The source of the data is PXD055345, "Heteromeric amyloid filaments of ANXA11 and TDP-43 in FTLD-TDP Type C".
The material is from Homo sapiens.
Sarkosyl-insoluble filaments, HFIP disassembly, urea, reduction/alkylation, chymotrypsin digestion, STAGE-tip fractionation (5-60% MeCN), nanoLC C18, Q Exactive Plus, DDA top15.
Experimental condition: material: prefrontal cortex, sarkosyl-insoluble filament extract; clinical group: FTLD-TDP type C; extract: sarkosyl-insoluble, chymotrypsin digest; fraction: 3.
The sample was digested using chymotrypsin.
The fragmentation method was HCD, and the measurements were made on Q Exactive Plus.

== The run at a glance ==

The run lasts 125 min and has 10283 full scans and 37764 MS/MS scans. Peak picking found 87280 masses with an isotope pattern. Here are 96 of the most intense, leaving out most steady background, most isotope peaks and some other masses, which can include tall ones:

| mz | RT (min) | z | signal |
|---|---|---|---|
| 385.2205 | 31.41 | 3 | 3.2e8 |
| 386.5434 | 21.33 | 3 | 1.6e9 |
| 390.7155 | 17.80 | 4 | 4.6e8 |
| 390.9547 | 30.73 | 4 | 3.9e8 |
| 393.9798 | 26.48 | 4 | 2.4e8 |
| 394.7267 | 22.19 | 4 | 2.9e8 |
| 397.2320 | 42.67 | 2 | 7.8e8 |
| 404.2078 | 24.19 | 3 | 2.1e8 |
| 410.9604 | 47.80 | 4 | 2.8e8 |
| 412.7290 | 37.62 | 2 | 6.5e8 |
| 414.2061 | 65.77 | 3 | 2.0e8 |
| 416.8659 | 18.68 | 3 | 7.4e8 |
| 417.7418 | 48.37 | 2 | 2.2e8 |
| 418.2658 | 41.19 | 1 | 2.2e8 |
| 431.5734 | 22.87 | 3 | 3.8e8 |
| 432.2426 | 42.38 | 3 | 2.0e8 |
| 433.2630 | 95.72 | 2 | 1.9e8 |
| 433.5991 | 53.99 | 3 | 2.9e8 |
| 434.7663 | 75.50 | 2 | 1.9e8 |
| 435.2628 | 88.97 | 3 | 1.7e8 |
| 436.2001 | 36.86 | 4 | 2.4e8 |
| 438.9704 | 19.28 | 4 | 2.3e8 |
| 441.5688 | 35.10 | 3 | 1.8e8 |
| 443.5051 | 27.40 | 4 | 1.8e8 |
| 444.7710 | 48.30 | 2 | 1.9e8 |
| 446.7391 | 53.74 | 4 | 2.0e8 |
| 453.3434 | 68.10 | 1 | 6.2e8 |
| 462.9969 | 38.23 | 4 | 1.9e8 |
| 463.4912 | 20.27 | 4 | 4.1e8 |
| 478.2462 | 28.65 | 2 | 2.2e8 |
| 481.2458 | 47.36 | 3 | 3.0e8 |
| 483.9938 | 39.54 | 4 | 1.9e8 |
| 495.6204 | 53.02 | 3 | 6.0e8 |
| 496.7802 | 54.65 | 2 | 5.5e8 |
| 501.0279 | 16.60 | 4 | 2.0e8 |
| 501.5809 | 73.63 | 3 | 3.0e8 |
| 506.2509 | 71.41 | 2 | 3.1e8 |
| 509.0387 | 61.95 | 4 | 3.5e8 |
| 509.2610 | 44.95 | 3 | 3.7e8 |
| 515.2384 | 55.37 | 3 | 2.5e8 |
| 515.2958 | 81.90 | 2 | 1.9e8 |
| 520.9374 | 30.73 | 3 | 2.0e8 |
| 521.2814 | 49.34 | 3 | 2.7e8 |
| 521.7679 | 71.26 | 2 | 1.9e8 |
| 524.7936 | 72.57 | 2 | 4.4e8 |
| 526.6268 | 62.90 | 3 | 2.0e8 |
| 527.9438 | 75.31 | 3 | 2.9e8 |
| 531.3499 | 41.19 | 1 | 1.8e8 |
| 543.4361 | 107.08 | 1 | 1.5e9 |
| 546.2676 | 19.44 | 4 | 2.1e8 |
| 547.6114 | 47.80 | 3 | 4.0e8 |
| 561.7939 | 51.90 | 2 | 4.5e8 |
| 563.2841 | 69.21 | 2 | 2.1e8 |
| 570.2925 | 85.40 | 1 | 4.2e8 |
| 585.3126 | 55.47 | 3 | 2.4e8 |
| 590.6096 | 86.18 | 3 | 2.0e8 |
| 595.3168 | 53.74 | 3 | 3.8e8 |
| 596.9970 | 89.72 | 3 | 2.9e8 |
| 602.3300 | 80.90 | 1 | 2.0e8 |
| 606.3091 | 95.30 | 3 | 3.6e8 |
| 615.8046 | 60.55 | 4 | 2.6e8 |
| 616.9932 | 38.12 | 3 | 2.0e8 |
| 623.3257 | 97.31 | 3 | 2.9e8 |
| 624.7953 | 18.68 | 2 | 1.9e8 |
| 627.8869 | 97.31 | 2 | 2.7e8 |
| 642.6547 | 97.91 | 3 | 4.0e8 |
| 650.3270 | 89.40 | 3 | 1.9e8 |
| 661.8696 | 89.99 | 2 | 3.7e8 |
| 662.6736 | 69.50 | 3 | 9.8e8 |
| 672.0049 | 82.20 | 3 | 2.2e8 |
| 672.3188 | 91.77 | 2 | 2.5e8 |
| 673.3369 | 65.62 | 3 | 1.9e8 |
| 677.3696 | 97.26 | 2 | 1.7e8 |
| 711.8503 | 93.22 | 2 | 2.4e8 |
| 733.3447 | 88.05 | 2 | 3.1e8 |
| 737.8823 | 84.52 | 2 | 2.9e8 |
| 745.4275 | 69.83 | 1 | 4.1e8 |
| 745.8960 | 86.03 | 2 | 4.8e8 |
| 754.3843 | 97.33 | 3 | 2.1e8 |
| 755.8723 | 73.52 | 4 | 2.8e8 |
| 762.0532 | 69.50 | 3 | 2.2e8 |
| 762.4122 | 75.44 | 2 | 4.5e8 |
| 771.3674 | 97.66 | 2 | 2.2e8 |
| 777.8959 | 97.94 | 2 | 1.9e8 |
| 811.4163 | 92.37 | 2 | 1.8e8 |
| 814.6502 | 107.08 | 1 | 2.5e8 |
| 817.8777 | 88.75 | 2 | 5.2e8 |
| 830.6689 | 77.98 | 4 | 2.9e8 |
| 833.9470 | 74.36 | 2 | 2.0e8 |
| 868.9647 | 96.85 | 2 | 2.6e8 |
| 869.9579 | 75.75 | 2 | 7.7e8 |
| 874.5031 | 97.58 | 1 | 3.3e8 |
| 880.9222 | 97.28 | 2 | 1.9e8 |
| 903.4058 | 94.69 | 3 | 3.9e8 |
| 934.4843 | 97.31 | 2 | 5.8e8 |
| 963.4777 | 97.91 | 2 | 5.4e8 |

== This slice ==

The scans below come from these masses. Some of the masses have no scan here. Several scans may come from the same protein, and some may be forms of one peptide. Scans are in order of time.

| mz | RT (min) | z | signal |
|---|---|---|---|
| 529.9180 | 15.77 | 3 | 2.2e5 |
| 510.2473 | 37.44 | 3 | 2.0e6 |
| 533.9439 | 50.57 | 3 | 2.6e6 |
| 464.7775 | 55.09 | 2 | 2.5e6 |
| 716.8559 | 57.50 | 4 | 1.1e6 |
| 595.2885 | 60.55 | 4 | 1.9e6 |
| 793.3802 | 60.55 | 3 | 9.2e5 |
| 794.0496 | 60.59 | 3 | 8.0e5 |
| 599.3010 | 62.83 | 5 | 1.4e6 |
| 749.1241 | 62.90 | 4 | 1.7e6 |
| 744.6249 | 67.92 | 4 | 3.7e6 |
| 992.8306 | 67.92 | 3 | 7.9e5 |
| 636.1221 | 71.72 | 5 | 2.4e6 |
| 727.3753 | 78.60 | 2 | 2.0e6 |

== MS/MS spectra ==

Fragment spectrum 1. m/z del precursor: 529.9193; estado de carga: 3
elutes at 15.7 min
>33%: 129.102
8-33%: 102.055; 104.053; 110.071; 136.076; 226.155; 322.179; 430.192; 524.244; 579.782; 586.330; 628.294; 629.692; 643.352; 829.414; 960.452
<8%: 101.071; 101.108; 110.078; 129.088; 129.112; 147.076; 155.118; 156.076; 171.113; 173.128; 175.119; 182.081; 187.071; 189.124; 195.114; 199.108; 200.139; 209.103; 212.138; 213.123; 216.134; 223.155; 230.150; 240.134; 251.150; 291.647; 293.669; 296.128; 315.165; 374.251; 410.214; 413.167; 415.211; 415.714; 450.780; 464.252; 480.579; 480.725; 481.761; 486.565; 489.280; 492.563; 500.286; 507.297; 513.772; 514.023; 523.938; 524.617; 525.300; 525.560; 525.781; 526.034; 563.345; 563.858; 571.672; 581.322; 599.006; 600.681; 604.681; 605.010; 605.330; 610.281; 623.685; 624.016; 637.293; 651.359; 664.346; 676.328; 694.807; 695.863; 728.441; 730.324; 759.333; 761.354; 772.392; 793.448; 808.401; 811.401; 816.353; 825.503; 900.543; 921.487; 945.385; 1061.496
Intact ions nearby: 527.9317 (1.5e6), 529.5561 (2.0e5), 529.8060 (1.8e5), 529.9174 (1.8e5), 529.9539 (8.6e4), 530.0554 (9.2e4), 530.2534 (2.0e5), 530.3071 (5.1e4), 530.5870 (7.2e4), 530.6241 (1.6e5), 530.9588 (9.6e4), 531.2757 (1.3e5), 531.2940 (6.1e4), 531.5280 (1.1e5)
Top candidate: KADDPTMGEGPDKAR - 99%
Source protein: Syntaxin-binding protein 1 (STXBP1, P61764)
Peak identities: 101.108 (a1), 102.055 (E immonium), 104.053 (M immonium), 129.112 (R immonium), 175.119 (y1), 200.139 (b2), 293.669 (y5++), 315.165 (b3), 322.179 (y6++), 374.251 (y3), 413.167 (b4-NH3), 415.211 (y8++), 415.714 (y8++ 13C), 430.192 (b4), 480.725 (y9++), 489.280 (y4), 524.244 (p-NH3+++), 579.782 (y11++), 586.330 (y5), 610.281 (b6-H2O), 628.294 (b6), 637.293 (y12++), 643.352 (y6), 694.807 (y13++), 730.324 (y14++), 759.333 (b7), 772.392 (y7), 811.401 (y8-H2O), 816.353 (b8), 829.414 (y8), 945.385 (b9), 960.452 (y9), 1061.496 (y10)

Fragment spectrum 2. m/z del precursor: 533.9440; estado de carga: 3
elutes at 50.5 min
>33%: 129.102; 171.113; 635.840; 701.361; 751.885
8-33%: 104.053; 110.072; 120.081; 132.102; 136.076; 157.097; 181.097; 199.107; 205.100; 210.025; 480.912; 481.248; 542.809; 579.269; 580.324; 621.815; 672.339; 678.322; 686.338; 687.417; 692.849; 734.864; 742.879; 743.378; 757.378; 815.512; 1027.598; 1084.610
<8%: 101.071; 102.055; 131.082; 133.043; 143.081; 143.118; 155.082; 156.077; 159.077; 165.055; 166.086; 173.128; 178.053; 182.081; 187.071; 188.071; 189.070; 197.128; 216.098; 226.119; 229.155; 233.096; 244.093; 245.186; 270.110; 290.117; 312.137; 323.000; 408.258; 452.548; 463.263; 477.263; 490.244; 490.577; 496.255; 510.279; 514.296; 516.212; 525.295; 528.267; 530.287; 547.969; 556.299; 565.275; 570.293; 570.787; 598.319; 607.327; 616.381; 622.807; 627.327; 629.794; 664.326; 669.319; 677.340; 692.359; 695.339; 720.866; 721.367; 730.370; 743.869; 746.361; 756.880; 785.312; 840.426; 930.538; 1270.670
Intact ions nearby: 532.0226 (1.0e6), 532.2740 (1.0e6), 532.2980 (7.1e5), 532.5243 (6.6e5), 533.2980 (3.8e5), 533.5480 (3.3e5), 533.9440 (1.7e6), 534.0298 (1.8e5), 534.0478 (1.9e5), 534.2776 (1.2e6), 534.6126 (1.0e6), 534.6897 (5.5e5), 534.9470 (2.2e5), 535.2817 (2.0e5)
Top candidate: PTMGEGPDKARSQLL - 99%
Source protein: Syntaxin-binding protein 1 (STXBP1, P61764)
Peak identities: 101.071 (Q immonium), 102.055 (E immonium), 104.053 (M immonium), 132.102 (y1), 155.082 (int GP), 159.077 (int GE-CO), 171.113 (a2), 181.097 (b2-H2O), 187.071 (int GE), 189.070 (int MG), 199.107 (b2), 205.100 (int TM-CO), 216.098 (int SQ), 233.096 (int TM), 244.093 (int GEG), 245.186 (y2), 270.110 (int GPD), 290.117 (int TMG), 312.137 (b3-H2O), 408.258 (y7++), 514.296 (y9++), 516.212 (b5), 528.267 (p-NH3+++), 542.809 (y10++), 598.319 (y11-H2O++), 607.327 (y11++), 616.381 (y5), 627.327 (y12-NH3++), 635.840 (y12++), 669.319 (b13-H2O++), 678.322 (b13++), 687.417 (y6), 692.359 (y13-H2O++), 692.849 (y13-NH3++), 701.361 (y13++), 734.864 (b14++), 742.879 (y14-H2O++), 743.378 (y14-NH3++), 751.885 (y14++), 785.312 (b8), 815.512 (y7), 930.538 (y8), 1027.598 (y9), 1084.610 (y10), 1270.670 (y12)

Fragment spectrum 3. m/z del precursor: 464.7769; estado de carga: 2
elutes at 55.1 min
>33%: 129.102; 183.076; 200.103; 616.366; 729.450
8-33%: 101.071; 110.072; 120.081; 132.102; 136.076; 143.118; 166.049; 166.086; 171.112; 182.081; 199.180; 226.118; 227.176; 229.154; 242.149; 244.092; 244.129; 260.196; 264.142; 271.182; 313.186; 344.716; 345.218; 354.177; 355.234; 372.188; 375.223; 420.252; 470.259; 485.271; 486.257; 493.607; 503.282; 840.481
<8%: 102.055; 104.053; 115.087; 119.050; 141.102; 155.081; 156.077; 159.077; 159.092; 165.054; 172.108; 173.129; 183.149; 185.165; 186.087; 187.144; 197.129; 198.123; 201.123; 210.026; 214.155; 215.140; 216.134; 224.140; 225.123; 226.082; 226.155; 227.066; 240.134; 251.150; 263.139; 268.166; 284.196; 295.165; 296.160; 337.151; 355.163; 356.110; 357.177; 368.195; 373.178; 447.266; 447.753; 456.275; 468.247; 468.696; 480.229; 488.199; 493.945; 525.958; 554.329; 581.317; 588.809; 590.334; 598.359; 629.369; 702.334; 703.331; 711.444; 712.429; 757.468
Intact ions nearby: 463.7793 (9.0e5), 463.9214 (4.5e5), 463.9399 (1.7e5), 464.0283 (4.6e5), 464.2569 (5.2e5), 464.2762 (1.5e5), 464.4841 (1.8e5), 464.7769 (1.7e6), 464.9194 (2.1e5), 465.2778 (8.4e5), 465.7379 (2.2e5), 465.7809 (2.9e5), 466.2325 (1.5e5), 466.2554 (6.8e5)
Top candidate: AQLIQDKL - 99%
Source protein: Syntaxin-binding protein 1 (STXBP1, P61764)
Peak identities: 101.071 (Q immonium), 132.102 (y1), 172.108 (a2), 183.076 (b2-NH3), 200.103 (b2), 260.196 (y2), 296.160 (b3-NH3), 313.186 (b3), 355.234 (int QLI), 357.177 (int IQD), 372.188 (int QDK), 375.223 (y3), 420.252 (y7-H2O++), 470.259 (int LIQD), 485.271 (y4-H2O), 486.257 (y4-NH3), 503.282 (y4), 554.329 (b5), 598.359 (y5-H2O), 616.366 (y5), 711.444 (y6-H2O), 712.429 (y6-NH3), 729.450 (y6), 840.481 (y7-NH3)

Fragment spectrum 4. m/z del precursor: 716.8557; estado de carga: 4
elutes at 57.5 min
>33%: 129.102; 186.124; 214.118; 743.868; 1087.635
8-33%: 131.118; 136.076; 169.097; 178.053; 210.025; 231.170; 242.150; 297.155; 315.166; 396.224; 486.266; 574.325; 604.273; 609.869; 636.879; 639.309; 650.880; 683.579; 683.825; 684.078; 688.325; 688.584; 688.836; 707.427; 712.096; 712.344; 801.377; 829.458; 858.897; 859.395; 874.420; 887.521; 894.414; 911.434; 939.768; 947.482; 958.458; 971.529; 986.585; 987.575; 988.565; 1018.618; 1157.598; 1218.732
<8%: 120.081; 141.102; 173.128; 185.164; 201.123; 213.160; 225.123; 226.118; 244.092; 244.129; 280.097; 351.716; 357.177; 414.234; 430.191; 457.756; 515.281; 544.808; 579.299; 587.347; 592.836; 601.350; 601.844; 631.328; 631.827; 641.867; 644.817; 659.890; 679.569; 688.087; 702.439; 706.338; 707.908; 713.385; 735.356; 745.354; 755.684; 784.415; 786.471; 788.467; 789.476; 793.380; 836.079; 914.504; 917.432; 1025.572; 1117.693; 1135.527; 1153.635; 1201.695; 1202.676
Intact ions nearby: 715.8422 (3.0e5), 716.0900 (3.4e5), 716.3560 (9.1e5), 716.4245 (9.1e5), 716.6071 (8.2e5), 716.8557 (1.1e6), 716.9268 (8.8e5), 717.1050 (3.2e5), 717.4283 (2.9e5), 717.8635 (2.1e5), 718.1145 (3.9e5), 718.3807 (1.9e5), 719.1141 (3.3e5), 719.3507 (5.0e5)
Top candidate: IQDKLDAYKADDPTMGEGPDKARSQL picked at isotope +2 - 99%
Source protein: Syntaxin-binding protein 1 (STXBP1, P61764)
Peak identities: 136.076 (Y immonium), 225.123 (b2-NH3), 242.150 (b2), 244.092 (int GEG), 315.166 (int KAD), 351.716 (y6++), 357.177 (b3), 430.191 (int KADD), 457.756 (y8++), 486.266 (y9++), 574.325 (y5), 579.299 (y11++), 631.328 (b11++), 631.827 (b11++ 13C), 639.309 (y18+++), 644.817 (y12++), 688.087 (y25++++), 688.836 (b12++), 712.096 (p-NH3++++), 712.344 (p-NH3++++ 13C), 713.385 (b6), 735.356 (y14-NH3++), 743.868 (y14++), 755.684 (y21+++), 784.415 (b7), 793.380 (y22+++), 801.377 (y15++), 836.079 (y23+++), 858.897 (y16++), 859.395 (y16++ 13C), 874.420 (y24+++), 894.414 (y17++), 914.504 (y8), 947.482 (b8), 958.458 (y18++), 971.529 (y9), 1157.598 (y11)

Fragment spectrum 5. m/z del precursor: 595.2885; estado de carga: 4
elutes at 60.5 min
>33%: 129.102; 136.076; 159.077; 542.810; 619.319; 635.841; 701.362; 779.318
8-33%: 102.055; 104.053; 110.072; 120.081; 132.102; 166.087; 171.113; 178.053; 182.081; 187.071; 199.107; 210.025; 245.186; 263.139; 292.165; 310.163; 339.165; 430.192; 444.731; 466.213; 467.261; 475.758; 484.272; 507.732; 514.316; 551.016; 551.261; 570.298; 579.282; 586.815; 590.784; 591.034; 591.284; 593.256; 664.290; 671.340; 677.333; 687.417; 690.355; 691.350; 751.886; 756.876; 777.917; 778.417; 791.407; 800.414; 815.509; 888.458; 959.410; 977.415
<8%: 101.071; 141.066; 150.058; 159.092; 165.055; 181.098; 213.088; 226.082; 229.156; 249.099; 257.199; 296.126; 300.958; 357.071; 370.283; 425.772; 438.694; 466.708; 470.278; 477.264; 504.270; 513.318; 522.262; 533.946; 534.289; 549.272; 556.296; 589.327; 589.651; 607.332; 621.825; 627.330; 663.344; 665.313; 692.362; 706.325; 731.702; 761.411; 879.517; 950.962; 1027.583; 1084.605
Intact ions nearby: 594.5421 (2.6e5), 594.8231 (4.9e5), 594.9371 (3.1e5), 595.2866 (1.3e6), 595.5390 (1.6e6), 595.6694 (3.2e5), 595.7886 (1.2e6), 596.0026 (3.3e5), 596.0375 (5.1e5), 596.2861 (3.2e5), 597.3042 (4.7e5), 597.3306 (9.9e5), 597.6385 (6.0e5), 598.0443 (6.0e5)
Relative to scan 2, this peptide measures about 778.31 Da heavier. Shared peaks include that scan's y7, y9, y10, y10++, y11++, y12++, y13++ and y14++. Shifted by that mass: scan 2's b2 to 977.415 (b9 here).
Top candidate: DAYKADDPTMGEGPDKARSQLL - 99%
Source protein: Syntaxin-binding protein 1 (STXBP1, P61764)
Peak identities: 101.071 (Q immonium), 102.055 (E immonium), 104.053 (M immonium), 132.102 (y1), 136.076 (Y immonium), 159.077 (a2), 171.113 (int PT-CO), 181.098 (int PT-H2O), 187.071 (b2), 199.107 (int PT), 213.088 (int DP), 245.186 (y2), 292.165 (int YK), 430.192 (int KADD), 438.694 (b8++), 533.946 (y15+++), 534.289 (y10-NH3++), 542.810 (y10++), 549.272 (b5), 590.784 (p-H2O++++), 591.034 (p-NH3++++), 591.284 (p-NH3++++ 13C), 607.332 (y11++), 627.330 (y12-NH3++), 635.841 (y12++), 664.290 (b6), 687.417 (y6), 692.362 (y13-H2O++), 701.362 (y13++), 751.886 (y14++), 779.318 (b7), 791.407 (y15-H2O++), 800.414 (y15++), 815.509 (y7), 950.962 (y18++), 959.410 (b9-H2O), 977.415 (b9), 1027.583 (y9), 1084.605 (y10)

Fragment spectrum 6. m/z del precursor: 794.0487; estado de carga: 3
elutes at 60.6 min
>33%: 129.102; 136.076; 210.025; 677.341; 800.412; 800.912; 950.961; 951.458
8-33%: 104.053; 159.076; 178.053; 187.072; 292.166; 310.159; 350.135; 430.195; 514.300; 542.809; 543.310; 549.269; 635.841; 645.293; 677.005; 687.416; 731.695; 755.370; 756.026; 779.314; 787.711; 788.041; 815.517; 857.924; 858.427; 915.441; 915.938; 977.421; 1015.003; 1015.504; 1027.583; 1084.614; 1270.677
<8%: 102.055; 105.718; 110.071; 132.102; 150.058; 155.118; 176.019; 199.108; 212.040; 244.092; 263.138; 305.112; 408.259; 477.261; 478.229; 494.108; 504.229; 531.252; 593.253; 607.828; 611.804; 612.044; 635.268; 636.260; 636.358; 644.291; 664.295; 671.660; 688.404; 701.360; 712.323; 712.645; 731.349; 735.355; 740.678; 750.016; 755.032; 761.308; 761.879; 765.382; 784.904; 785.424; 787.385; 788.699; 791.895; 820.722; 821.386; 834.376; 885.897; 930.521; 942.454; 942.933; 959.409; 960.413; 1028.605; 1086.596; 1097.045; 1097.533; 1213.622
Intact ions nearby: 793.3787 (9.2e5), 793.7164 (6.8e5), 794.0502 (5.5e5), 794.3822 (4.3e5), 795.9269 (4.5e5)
Top candidate: DAYKADDPTMGEGPDKARSQLL picked at isotope +2 - 99%
Source protein: Syntaxin-binding protein 1 (STXBP1, P61764)
Peak identities: 102.055 (E immonium), 104.053 (M immonium), 132.102 (y1), 136.076 (Y immonium), 159.076 (a2), 187.072 (b2), 244.092 (int GEG), 350.135 (b3), 408.259 (y7++), 430.195 (int KADD), 478.229 (b4), 514.300 (y9++), 531.252 (b5-H2O), 542.809 (y10++), 543.310 (y10++ 13C), 549.269 (b5), 635.841 (y12++), 664.295 (b6), 677.005 (y19+++), 677.341 (y19+++ 13C), 687.416 (y6), 701.360 (y13++), 761.308 (b7-H2O), 779.314 (b7), 787.385 (p-H2O+++), 787.711 (p-NH3+++), 788.041 (p-NH3+++ 13C), 791.895 (y15-NH3++), 800.412 (y15++), 800.912 (y15++ 13C), 815.517 (y7), 857.924 (y16++), 858.427 (y16++ 13C), 915.441 (y17++), 915.938 (y17++ 13C), 942.454 (y18-NH3++), 950.961 (y18++), 951.458 (y18++ 13C), 959.409 (b9-H2O), 960.413 (b9-H2O 13C), 977.421 (b9), 1015.003 (y19++), 1015.504 (y19++ 13C), 1027.583 (y9), 1084.614 (y10), 1270.677 (y12)

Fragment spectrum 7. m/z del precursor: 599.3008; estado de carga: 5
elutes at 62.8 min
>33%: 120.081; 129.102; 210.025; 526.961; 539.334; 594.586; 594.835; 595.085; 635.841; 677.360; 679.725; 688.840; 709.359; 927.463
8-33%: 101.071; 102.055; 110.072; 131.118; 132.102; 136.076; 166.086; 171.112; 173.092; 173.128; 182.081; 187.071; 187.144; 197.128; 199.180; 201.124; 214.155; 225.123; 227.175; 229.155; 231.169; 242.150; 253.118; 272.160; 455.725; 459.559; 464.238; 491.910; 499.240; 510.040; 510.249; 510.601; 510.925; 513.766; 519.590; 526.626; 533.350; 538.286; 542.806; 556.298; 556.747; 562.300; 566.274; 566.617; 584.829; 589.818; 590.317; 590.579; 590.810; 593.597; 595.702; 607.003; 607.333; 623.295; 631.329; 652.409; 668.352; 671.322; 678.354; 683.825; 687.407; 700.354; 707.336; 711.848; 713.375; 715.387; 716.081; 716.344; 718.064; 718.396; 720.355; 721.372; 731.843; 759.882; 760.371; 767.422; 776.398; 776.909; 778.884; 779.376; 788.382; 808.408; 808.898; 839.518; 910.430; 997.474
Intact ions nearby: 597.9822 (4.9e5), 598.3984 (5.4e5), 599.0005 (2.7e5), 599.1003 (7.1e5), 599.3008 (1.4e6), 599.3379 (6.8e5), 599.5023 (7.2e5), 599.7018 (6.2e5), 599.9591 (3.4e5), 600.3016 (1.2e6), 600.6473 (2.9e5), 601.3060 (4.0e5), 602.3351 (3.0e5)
Top candidate: IQDKLDAYKADDPTM[Oxidation]GEGPDKARSQLL picked at isotope +1 - 90%
Source protein: Syntaxin-binding protein 1 (STXBP1, P61764)
Peak identities: 101.071 (Q immonium), 102.055 (E immonium), 132.102 (y1), 136.076 (Y immonium), 214.155 (a2), 225.123 (b2-NH3), 227.175 (y2-H2O), 242.150 (b2), 459.559 (b12+++), 491.910 (b13+++), 538.286 (b9++), 542.806 (y10++), 595.702 (p-NH3^5), 607.333 (y11++), 631.329 (b11++), 635.841 (y12++), 677.360 (y13-CH4SO++), 687.407 (y6), 688.840 (b12++), 700.354 (y13-H2O++), 709.359 (y13++), 713.375 (b6), 759.882 (y14++), 760.371 (y21+++), 778.884 (b14-H2O++), 779.376 (b14-NH3++), 808.408 (y15++)

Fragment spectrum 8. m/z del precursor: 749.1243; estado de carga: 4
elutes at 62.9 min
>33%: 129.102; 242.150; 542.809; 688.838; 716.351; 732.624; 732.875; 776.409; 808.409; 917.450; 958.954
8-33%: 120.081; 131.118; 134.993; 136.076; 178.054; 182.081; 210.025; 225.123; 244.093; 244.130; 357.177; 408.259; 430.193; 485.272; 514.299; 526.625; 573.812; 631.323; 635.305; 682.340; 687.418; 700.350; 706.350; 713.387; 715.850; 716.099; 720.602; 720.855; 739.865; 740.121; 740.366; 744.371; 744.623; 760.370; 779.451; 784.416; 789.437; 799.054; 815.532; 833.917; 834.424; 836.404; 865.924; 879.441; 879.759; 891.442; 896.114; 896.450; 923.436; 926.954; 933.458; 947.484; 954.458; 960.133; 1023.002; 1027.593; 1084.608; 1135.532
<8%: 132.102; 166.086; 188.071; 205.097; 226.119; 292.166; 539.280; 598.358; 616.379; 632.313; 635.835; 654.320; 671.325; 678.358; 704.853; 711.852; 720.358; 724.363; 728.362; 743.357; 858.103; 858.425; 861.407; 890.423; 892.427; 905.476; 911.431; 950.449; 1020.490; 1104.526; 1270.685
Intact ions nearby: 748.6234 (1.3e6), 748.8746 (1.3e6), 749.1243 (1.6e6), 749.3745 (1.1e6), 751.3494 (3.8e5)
Top candidate: IQDKLDAYKADDPTM[Oxidation]GEGPDKARSQLL picked at isotope +2 - 99%
Source protein: Syntaxin-binding protein 1 (STXBP1, P61764)
Peak identities: 132.102 (y1), 136.076 (Y immonium), 225.123 (b2-NH3), 242.150 (b2), 244.093 (int QD), 244.130 (int DK), 292.166 (int YK), 357.177 (b3), 408.259 (y7++), 430.193 (int KADD), 485.272 (b4), 514.299 (y9++), 539.280 (y15+++), 542.809 (y10++), 573.812 (b10++), 598.358 (b5), 616.379 (y5), 631.323 (b11++), 635.835 (y12++), 682.340 (y19+++), 687.418 (y6), 688.838 (b12++), 700.350 (y13-H2O++), 713.387 (b6), 720.358 (y26++++), 720.602 (y26++++ 13C), 720.855 (y26++++ 13C2), 728.362 (b13-H2O++), 732.624 (p-CH4SO++++), 732.875 (p-CH4SO++++ 13C), 744.371 (p-NH3++++), 744.623 (p-NH3++++ 13C), 760.370 (y21+++), 776.409 (y15-CH4SO++), 784.416 (b7), 808.409 (y15++), 836.404 (y23+++), 861.407 (b15++), 865.924 (y16++), 891.442 (y17-CH4SO++), 917.450 (y25+++), 923.436 (y17++), 926.954 (y18-CH4SO++), 947.484 (b8), 950.449 (y18-NH3++), 958.954 (y18++), 960.133 (y26+++), 1023.002 (y19++), 1027.593 (y9), 1084.608 (y10), 1104.526 (y20++), 1270.685 (y12)

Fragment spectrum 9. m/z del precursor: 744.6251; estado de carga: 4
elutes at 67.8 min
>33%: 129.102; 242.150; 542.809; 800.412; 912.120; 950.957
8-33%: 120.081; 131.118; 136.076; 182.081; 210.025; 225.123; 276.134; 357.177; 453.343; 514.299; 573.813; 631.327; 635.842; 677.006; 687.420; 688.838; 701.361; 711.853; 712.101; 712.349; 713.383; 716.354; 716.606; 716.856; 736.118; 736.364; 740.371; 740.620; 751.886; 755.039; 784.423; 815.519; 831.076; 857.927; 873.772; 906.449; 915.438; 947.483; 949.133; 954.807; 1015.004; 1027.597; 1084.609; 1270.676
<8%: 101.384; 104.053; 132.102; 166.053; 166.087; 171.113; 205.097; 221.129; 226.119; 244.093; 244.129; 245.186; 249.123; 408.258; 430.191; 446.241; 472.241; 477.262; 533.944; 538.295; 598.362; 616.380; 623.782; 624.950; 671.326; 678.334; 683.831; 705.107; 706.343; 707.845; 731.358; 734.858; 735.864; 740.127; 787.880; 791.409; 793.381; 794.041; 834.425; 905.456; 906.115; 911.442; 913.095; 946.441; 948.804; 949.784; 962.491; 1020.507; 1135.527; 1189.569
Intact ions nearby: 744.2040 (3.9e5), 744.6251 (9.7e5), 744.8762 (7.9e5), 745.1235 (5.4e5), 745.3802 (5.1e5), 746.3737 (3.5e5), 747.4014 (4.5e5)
Compared with scan 5, this peptide measures about 597.35 Da heavier. Shared peaks include scan 5's y10, y10++, y12++, y13++, y14++, y15++, y15+++ and y18++. Shifted by that mass: that scan's b2 to 784.423 (b7 here).
Top candidate: IQDKLDAYKADDPTMGEGPDKARSQLL - 99%
Source protein: Syntaxin-binding protein 1 (STXBP1, P61764)
Peak identities: 104.053 (M immonium), 132.102 (y1), 136.076 (Y immonium), 225.123 (b2-NH3), 242.150 (b2), 244.093 (int QD), 244.129 (int DK), 245.186 (y2), 357.177 (b3), 408.258 (y7++), 430.191 (int KADD), 472.241 (int DKLD), 514.299 (y9++), 533.944 (y15+++), 538.295 (b9++), 542.809 (y10++), 573.813 (b10++), 598.362 (b5), 616.380 (y5), 631.327 (b11++), 635.842 (y12++), 677.006 (y19+++), 687.420 (y6), 688.838 (b12++), 701.361 (y13++), 713.383 (b6), 716.354 (y26++++), 716.606 (y26++++ 13C), 716.856 (y26++++ 13C2), 731.358 (y20+++), 740.127 (p-H2O++++), 740.371 (p-NH3++++), 740.620 (p-NH3++++ 13C), 751.886 (y14++), 755.039 (y21+++), 784.423 (b7), 791.409 (y15-H2O++), 793.381 (y22+++), 800.412 (y15++), 831.076 (y23+++), 857.927 (y16++), 873.772 (y24+++), 912.120 (y25+++), 915.438 (y17++), 946.441 (b17++), 947.483 (b8), 948.804 (b26+++), 949.133 (b26+++ 13C), 950.957 (y18++), 954.807 (y26+++), 1015.004 (y19++), 1027.597 (y9), 1084.609 (y10), 1189.569 (y22++), 1270.676 (y12)

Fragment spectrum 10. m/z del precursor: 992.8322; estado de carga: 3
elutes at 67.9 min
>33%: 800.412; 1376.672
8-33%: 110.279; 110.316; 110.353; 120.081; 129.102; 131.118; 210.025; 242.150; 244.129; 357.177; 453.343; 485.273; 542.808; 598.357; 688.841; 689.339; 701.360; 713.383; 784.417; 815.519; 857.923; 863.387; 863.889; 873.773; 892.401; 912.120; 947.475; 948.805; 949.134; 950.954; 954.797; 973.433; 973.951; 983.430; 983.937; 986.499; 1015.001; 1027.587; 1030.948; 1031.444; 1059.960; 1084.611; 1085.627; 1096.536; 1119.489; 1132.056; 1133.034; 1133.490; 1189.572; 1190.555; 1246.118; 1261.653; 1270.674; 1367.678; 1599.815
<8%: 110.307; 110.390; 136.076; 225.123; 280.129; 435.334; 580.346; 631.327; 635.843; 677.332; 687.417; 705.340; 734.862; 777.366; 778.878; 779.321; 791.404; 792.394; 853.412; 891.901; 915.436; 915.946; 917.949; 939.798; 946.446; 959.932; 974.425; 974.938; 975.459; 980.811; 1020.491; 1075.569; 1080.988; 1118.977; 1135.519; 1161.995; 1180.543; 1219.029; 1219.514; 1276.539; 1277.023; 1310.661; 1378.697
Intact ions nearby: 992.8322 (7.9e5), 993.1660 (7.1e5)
Top candidate: IQDKLDAYKADDPTMGEGPDKARSQLL picked at isotope +1 - 99%
Source protein: Syntaxin-binding protein 1 (STXBP1, P61764)
Peak identities: 136.076 (Y immonium), 225.123 (b2-NH3), 242.150 (b2), 244.129 (int DK), 357.177 (b3), 485.273 (b4), 542.808 (y10++), 580.346 (b5-H2O), 598.357 (b5), 631.327 (b11++), 635.843 (y12++), 687.417 (y6), 688.841 (b12++), 689.339 (b12++ 13C), 701.360 (y13++), 713.383 (b6), 778.878 (b14-H2O++), 784.417 (b7), 791.404 (y15-H2O++), 800.412 (y15++), 815.519 (y7), 853.412 (b15++), 857.923 (y16++), 873.773 (y24+++), 912.120 (y25+++), 915.436 (y17++), 915.946 (y17++ 13C), 946.446 (b17++), 947.475 (b8), 950.954 (y18++), 954.797 (y26+++), 974.938 (b18++), 986.499 (p-H2O+++), 1015.001 (y19++), 1027.587 (y9), 1075.569 (b9), 1080.988 (b20++), 1084.611 (y10), 1096.536 (y20++), 1132.056 (y21++), 1180.543 (b22++), 1189.572 (y22++), 1246.118 (y23++), 1261.653 (b11), 1270.674 (y12), 1367.678 (y25++), 1376.672 (b12), 1599.815 (y15)

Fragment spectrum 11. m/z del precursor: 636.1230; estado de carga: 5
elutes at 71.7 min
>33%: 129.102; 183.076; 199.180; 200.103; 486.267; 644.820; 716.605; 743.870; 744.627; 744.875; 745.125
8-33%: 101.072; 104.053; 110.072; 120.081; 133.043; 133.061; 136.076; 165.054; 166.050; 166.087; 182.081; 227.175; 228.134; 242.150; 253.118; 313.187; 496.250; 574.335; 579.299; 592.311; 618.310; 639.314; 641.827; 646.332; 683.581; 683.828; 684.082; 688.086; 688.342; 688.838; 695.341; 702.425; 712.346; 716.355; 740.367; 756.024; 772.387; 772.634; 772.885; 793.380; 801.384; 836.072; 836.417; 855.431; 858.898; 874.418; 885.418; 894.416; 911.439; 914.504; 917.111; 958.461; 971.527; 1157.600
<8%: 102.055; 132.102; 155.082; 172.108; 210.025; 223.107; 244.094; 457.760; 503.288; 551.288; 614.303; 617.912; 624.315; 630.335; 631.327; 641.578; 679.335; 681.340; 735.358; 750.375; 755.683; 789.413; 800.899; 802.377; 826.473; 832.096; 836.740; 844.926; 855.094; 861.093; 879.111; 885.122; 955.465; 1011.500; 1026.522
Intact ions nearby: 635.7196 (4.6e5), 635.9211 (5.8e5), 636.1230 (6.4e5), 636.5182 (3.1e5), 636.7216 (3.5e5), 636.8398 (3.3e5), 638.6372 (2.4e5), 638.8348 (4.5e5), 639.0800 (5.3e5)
Top candidate: AQLIQDKLDAYKADDPTMGEGPDKARSQL picked at isotope +2 - 99%
Source protein: Syntaxin-binding protein 1 (STXBP1, P61764)
Peak identities: 101.072 (Q immonium), 102.055 (E immonium), 104.053 (M immonium), 132.102 (y1), 136.076 (Y immonium), 155.082 (int GP), 172.108 (a2), 183.076 (b2-NH3), 199.180 (int LI-CO), 200.103 (b2), 227.175 (int LI), 242.150 (y2-H2O), 244.094 (int QD), 313.187 (b3), 457.760 (y8++), 486.267 (y9++), 496.250 (y14+++), 503.288 (y4), 574.335 (y5), 579.299 (y11++), 630.335 (b11++), 639.314 (y18+++), 644.820 (y12++), 695.341 (y13++), 702.425 (y6), 735.358 (b20+++), 743.870 (y14++), 755.683 (y21+++), 756.024 (y21+++ 13C), 793.380 (y22+++), 801.384 (y15++), 836.072 (y23+++), 836.417 (b15-NH3++), 844.926 (b15++), 858.898 (y16++), 874.418 (y24+++), 885.418 (y17-H2O++), 894.416 (y17++), 914.504 (y8), 917.111 (y25+++), 958.461 (y18++), 971.527 (y9), 1157.600 (y11)

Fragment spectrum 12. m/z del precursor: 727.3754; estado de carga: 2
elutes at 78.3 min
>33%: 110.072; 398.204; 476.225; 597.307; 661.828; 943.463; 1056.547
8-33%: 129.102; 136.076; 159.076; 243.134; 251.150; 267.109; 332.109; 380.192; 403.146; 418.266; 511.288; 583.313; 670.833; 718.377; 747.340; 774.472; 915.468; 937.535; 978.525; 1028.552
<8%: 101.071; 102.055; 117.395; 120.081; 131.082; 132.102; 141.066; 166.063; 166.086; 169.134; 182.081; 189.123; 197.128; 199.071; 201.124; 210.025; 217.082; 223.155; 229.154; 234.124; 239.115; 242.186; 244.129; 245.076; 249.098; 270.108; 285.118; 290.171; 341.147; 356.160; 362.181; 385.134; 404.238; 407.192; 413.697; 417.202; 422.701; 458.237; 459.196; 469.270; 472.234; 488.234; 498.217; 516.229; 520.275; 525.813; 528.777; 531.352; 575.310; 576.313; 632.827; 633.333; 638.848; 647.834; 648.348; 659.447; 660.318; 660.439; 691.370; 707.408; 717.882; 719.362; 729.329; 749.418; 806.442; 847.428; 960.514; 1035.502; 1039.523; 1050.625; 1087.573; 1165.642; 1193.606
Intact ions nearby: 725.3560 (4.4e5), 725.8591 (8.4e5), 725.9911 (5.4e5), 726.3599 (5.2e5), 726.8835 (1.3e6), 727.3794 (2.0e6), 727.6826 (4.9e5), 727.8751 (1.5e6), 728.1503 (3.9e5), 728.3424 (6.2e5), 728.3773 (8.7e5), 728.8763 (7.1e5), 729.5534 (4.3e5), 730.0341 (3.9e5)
Top candidate: RGFDPSSPVLHEL - 99%
Source protein: Syntaxin-binding protein 1 (STXBP1, P61764)
Peak identities: 102.055 (E immonium), 110.072 (H immonium), 120.081 (F immonium), 132.102 (y1), 169.134 (int PV-CO), 197.128 (int PV), 223.155 (int LH-CO), 239.115 (int HE-CO), 243.134 (y2-H2O), 249.098 (int HE-H2O), 251.150 (int LH), 267.109 (int HE), 380.192 (y3-H2O), 398.204 (y3), 413.697 (b8-H2O++), 422.701 (b8++), 459.196 (b4-NH3), 472.234 (b9++), 476.225 (b4), 511.288 (y4), 528.777 (b10++), 576.313 (int PVLHE), 597.307 (b11++), 661.828 (b12++), 707.408 (y6), 718.377 (p-H2O++), 729.329 (b7-H2O), 747.340 (b7), 915.468 (a9), 943.463 (b9), 960.514 (y9-H2O), 978.525 (y9), 1028.552 (a10), 1039.523 (b10-NH3), 1056.547 (b10), 1193.606 (b11)

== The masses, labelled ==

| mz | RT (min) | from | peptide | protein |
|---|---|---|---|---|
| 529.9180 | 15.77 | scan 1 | KADDPTMGEGPDKAR | STXBP1 |
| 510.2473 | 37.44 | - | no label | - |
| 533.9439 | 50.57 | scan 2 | PTMGEGPDKARSQLL | STXBP1 |
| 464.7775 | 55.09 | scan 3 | AQLIQDKL | STXBP1 |
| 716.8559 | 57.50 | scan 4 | IQDKLDAYKADDPTMGEGPDKARSQL picked at isotope +2 | STXBP1 |
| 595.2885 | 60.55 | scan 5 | DAYKADDPTMGEGPDKARSQLL | STXBP1 |
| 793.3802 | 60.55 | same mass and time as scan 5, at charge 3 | DAYKADDPTMGEGPDKARSQLL | STXBP1 |
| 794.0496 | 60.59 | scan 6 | DAYKADDPTMGEGPDKARSQLL picked at isotope +2 | STXBP1 |
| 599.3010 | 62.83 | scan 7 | IQDKLDAYKADDPTM[Oxidation]GEGPDKARSQLL picked at isotope +1 | STXBP1 |
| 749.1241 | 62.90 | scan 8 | IQDKLDAYKADDPTM[Oxidation]GEGPDKARSQLL picked at isotope +2 | STXBP1 |
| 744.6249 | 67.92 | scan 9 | IQDKLDAYKADDPTMGEGPDKARSQLL | STXBP1 |
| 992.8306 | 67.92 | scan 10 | IQDKLDAYKADDPTMGEGPDKARSQLL picked at isotope +1 | STXBP1 |
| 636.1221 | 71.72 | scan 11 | AQLIQDKLDAYKADDPTMGEGPDKARSQL picked at isotope +2 | STXBP1 |
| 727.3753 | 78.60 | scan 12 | RGFDPSSPVLHEL | STXBP1 |

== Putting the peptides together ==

- Scans 1, 2, 3, 4, 5, 6, 7, 8, 9, 10, 11 and 12: 8 peptides of Syntaxin-binding protein 1 (STXBP1, P61764). These scans cover residues 202-231 and 235-247 of its 594 residues.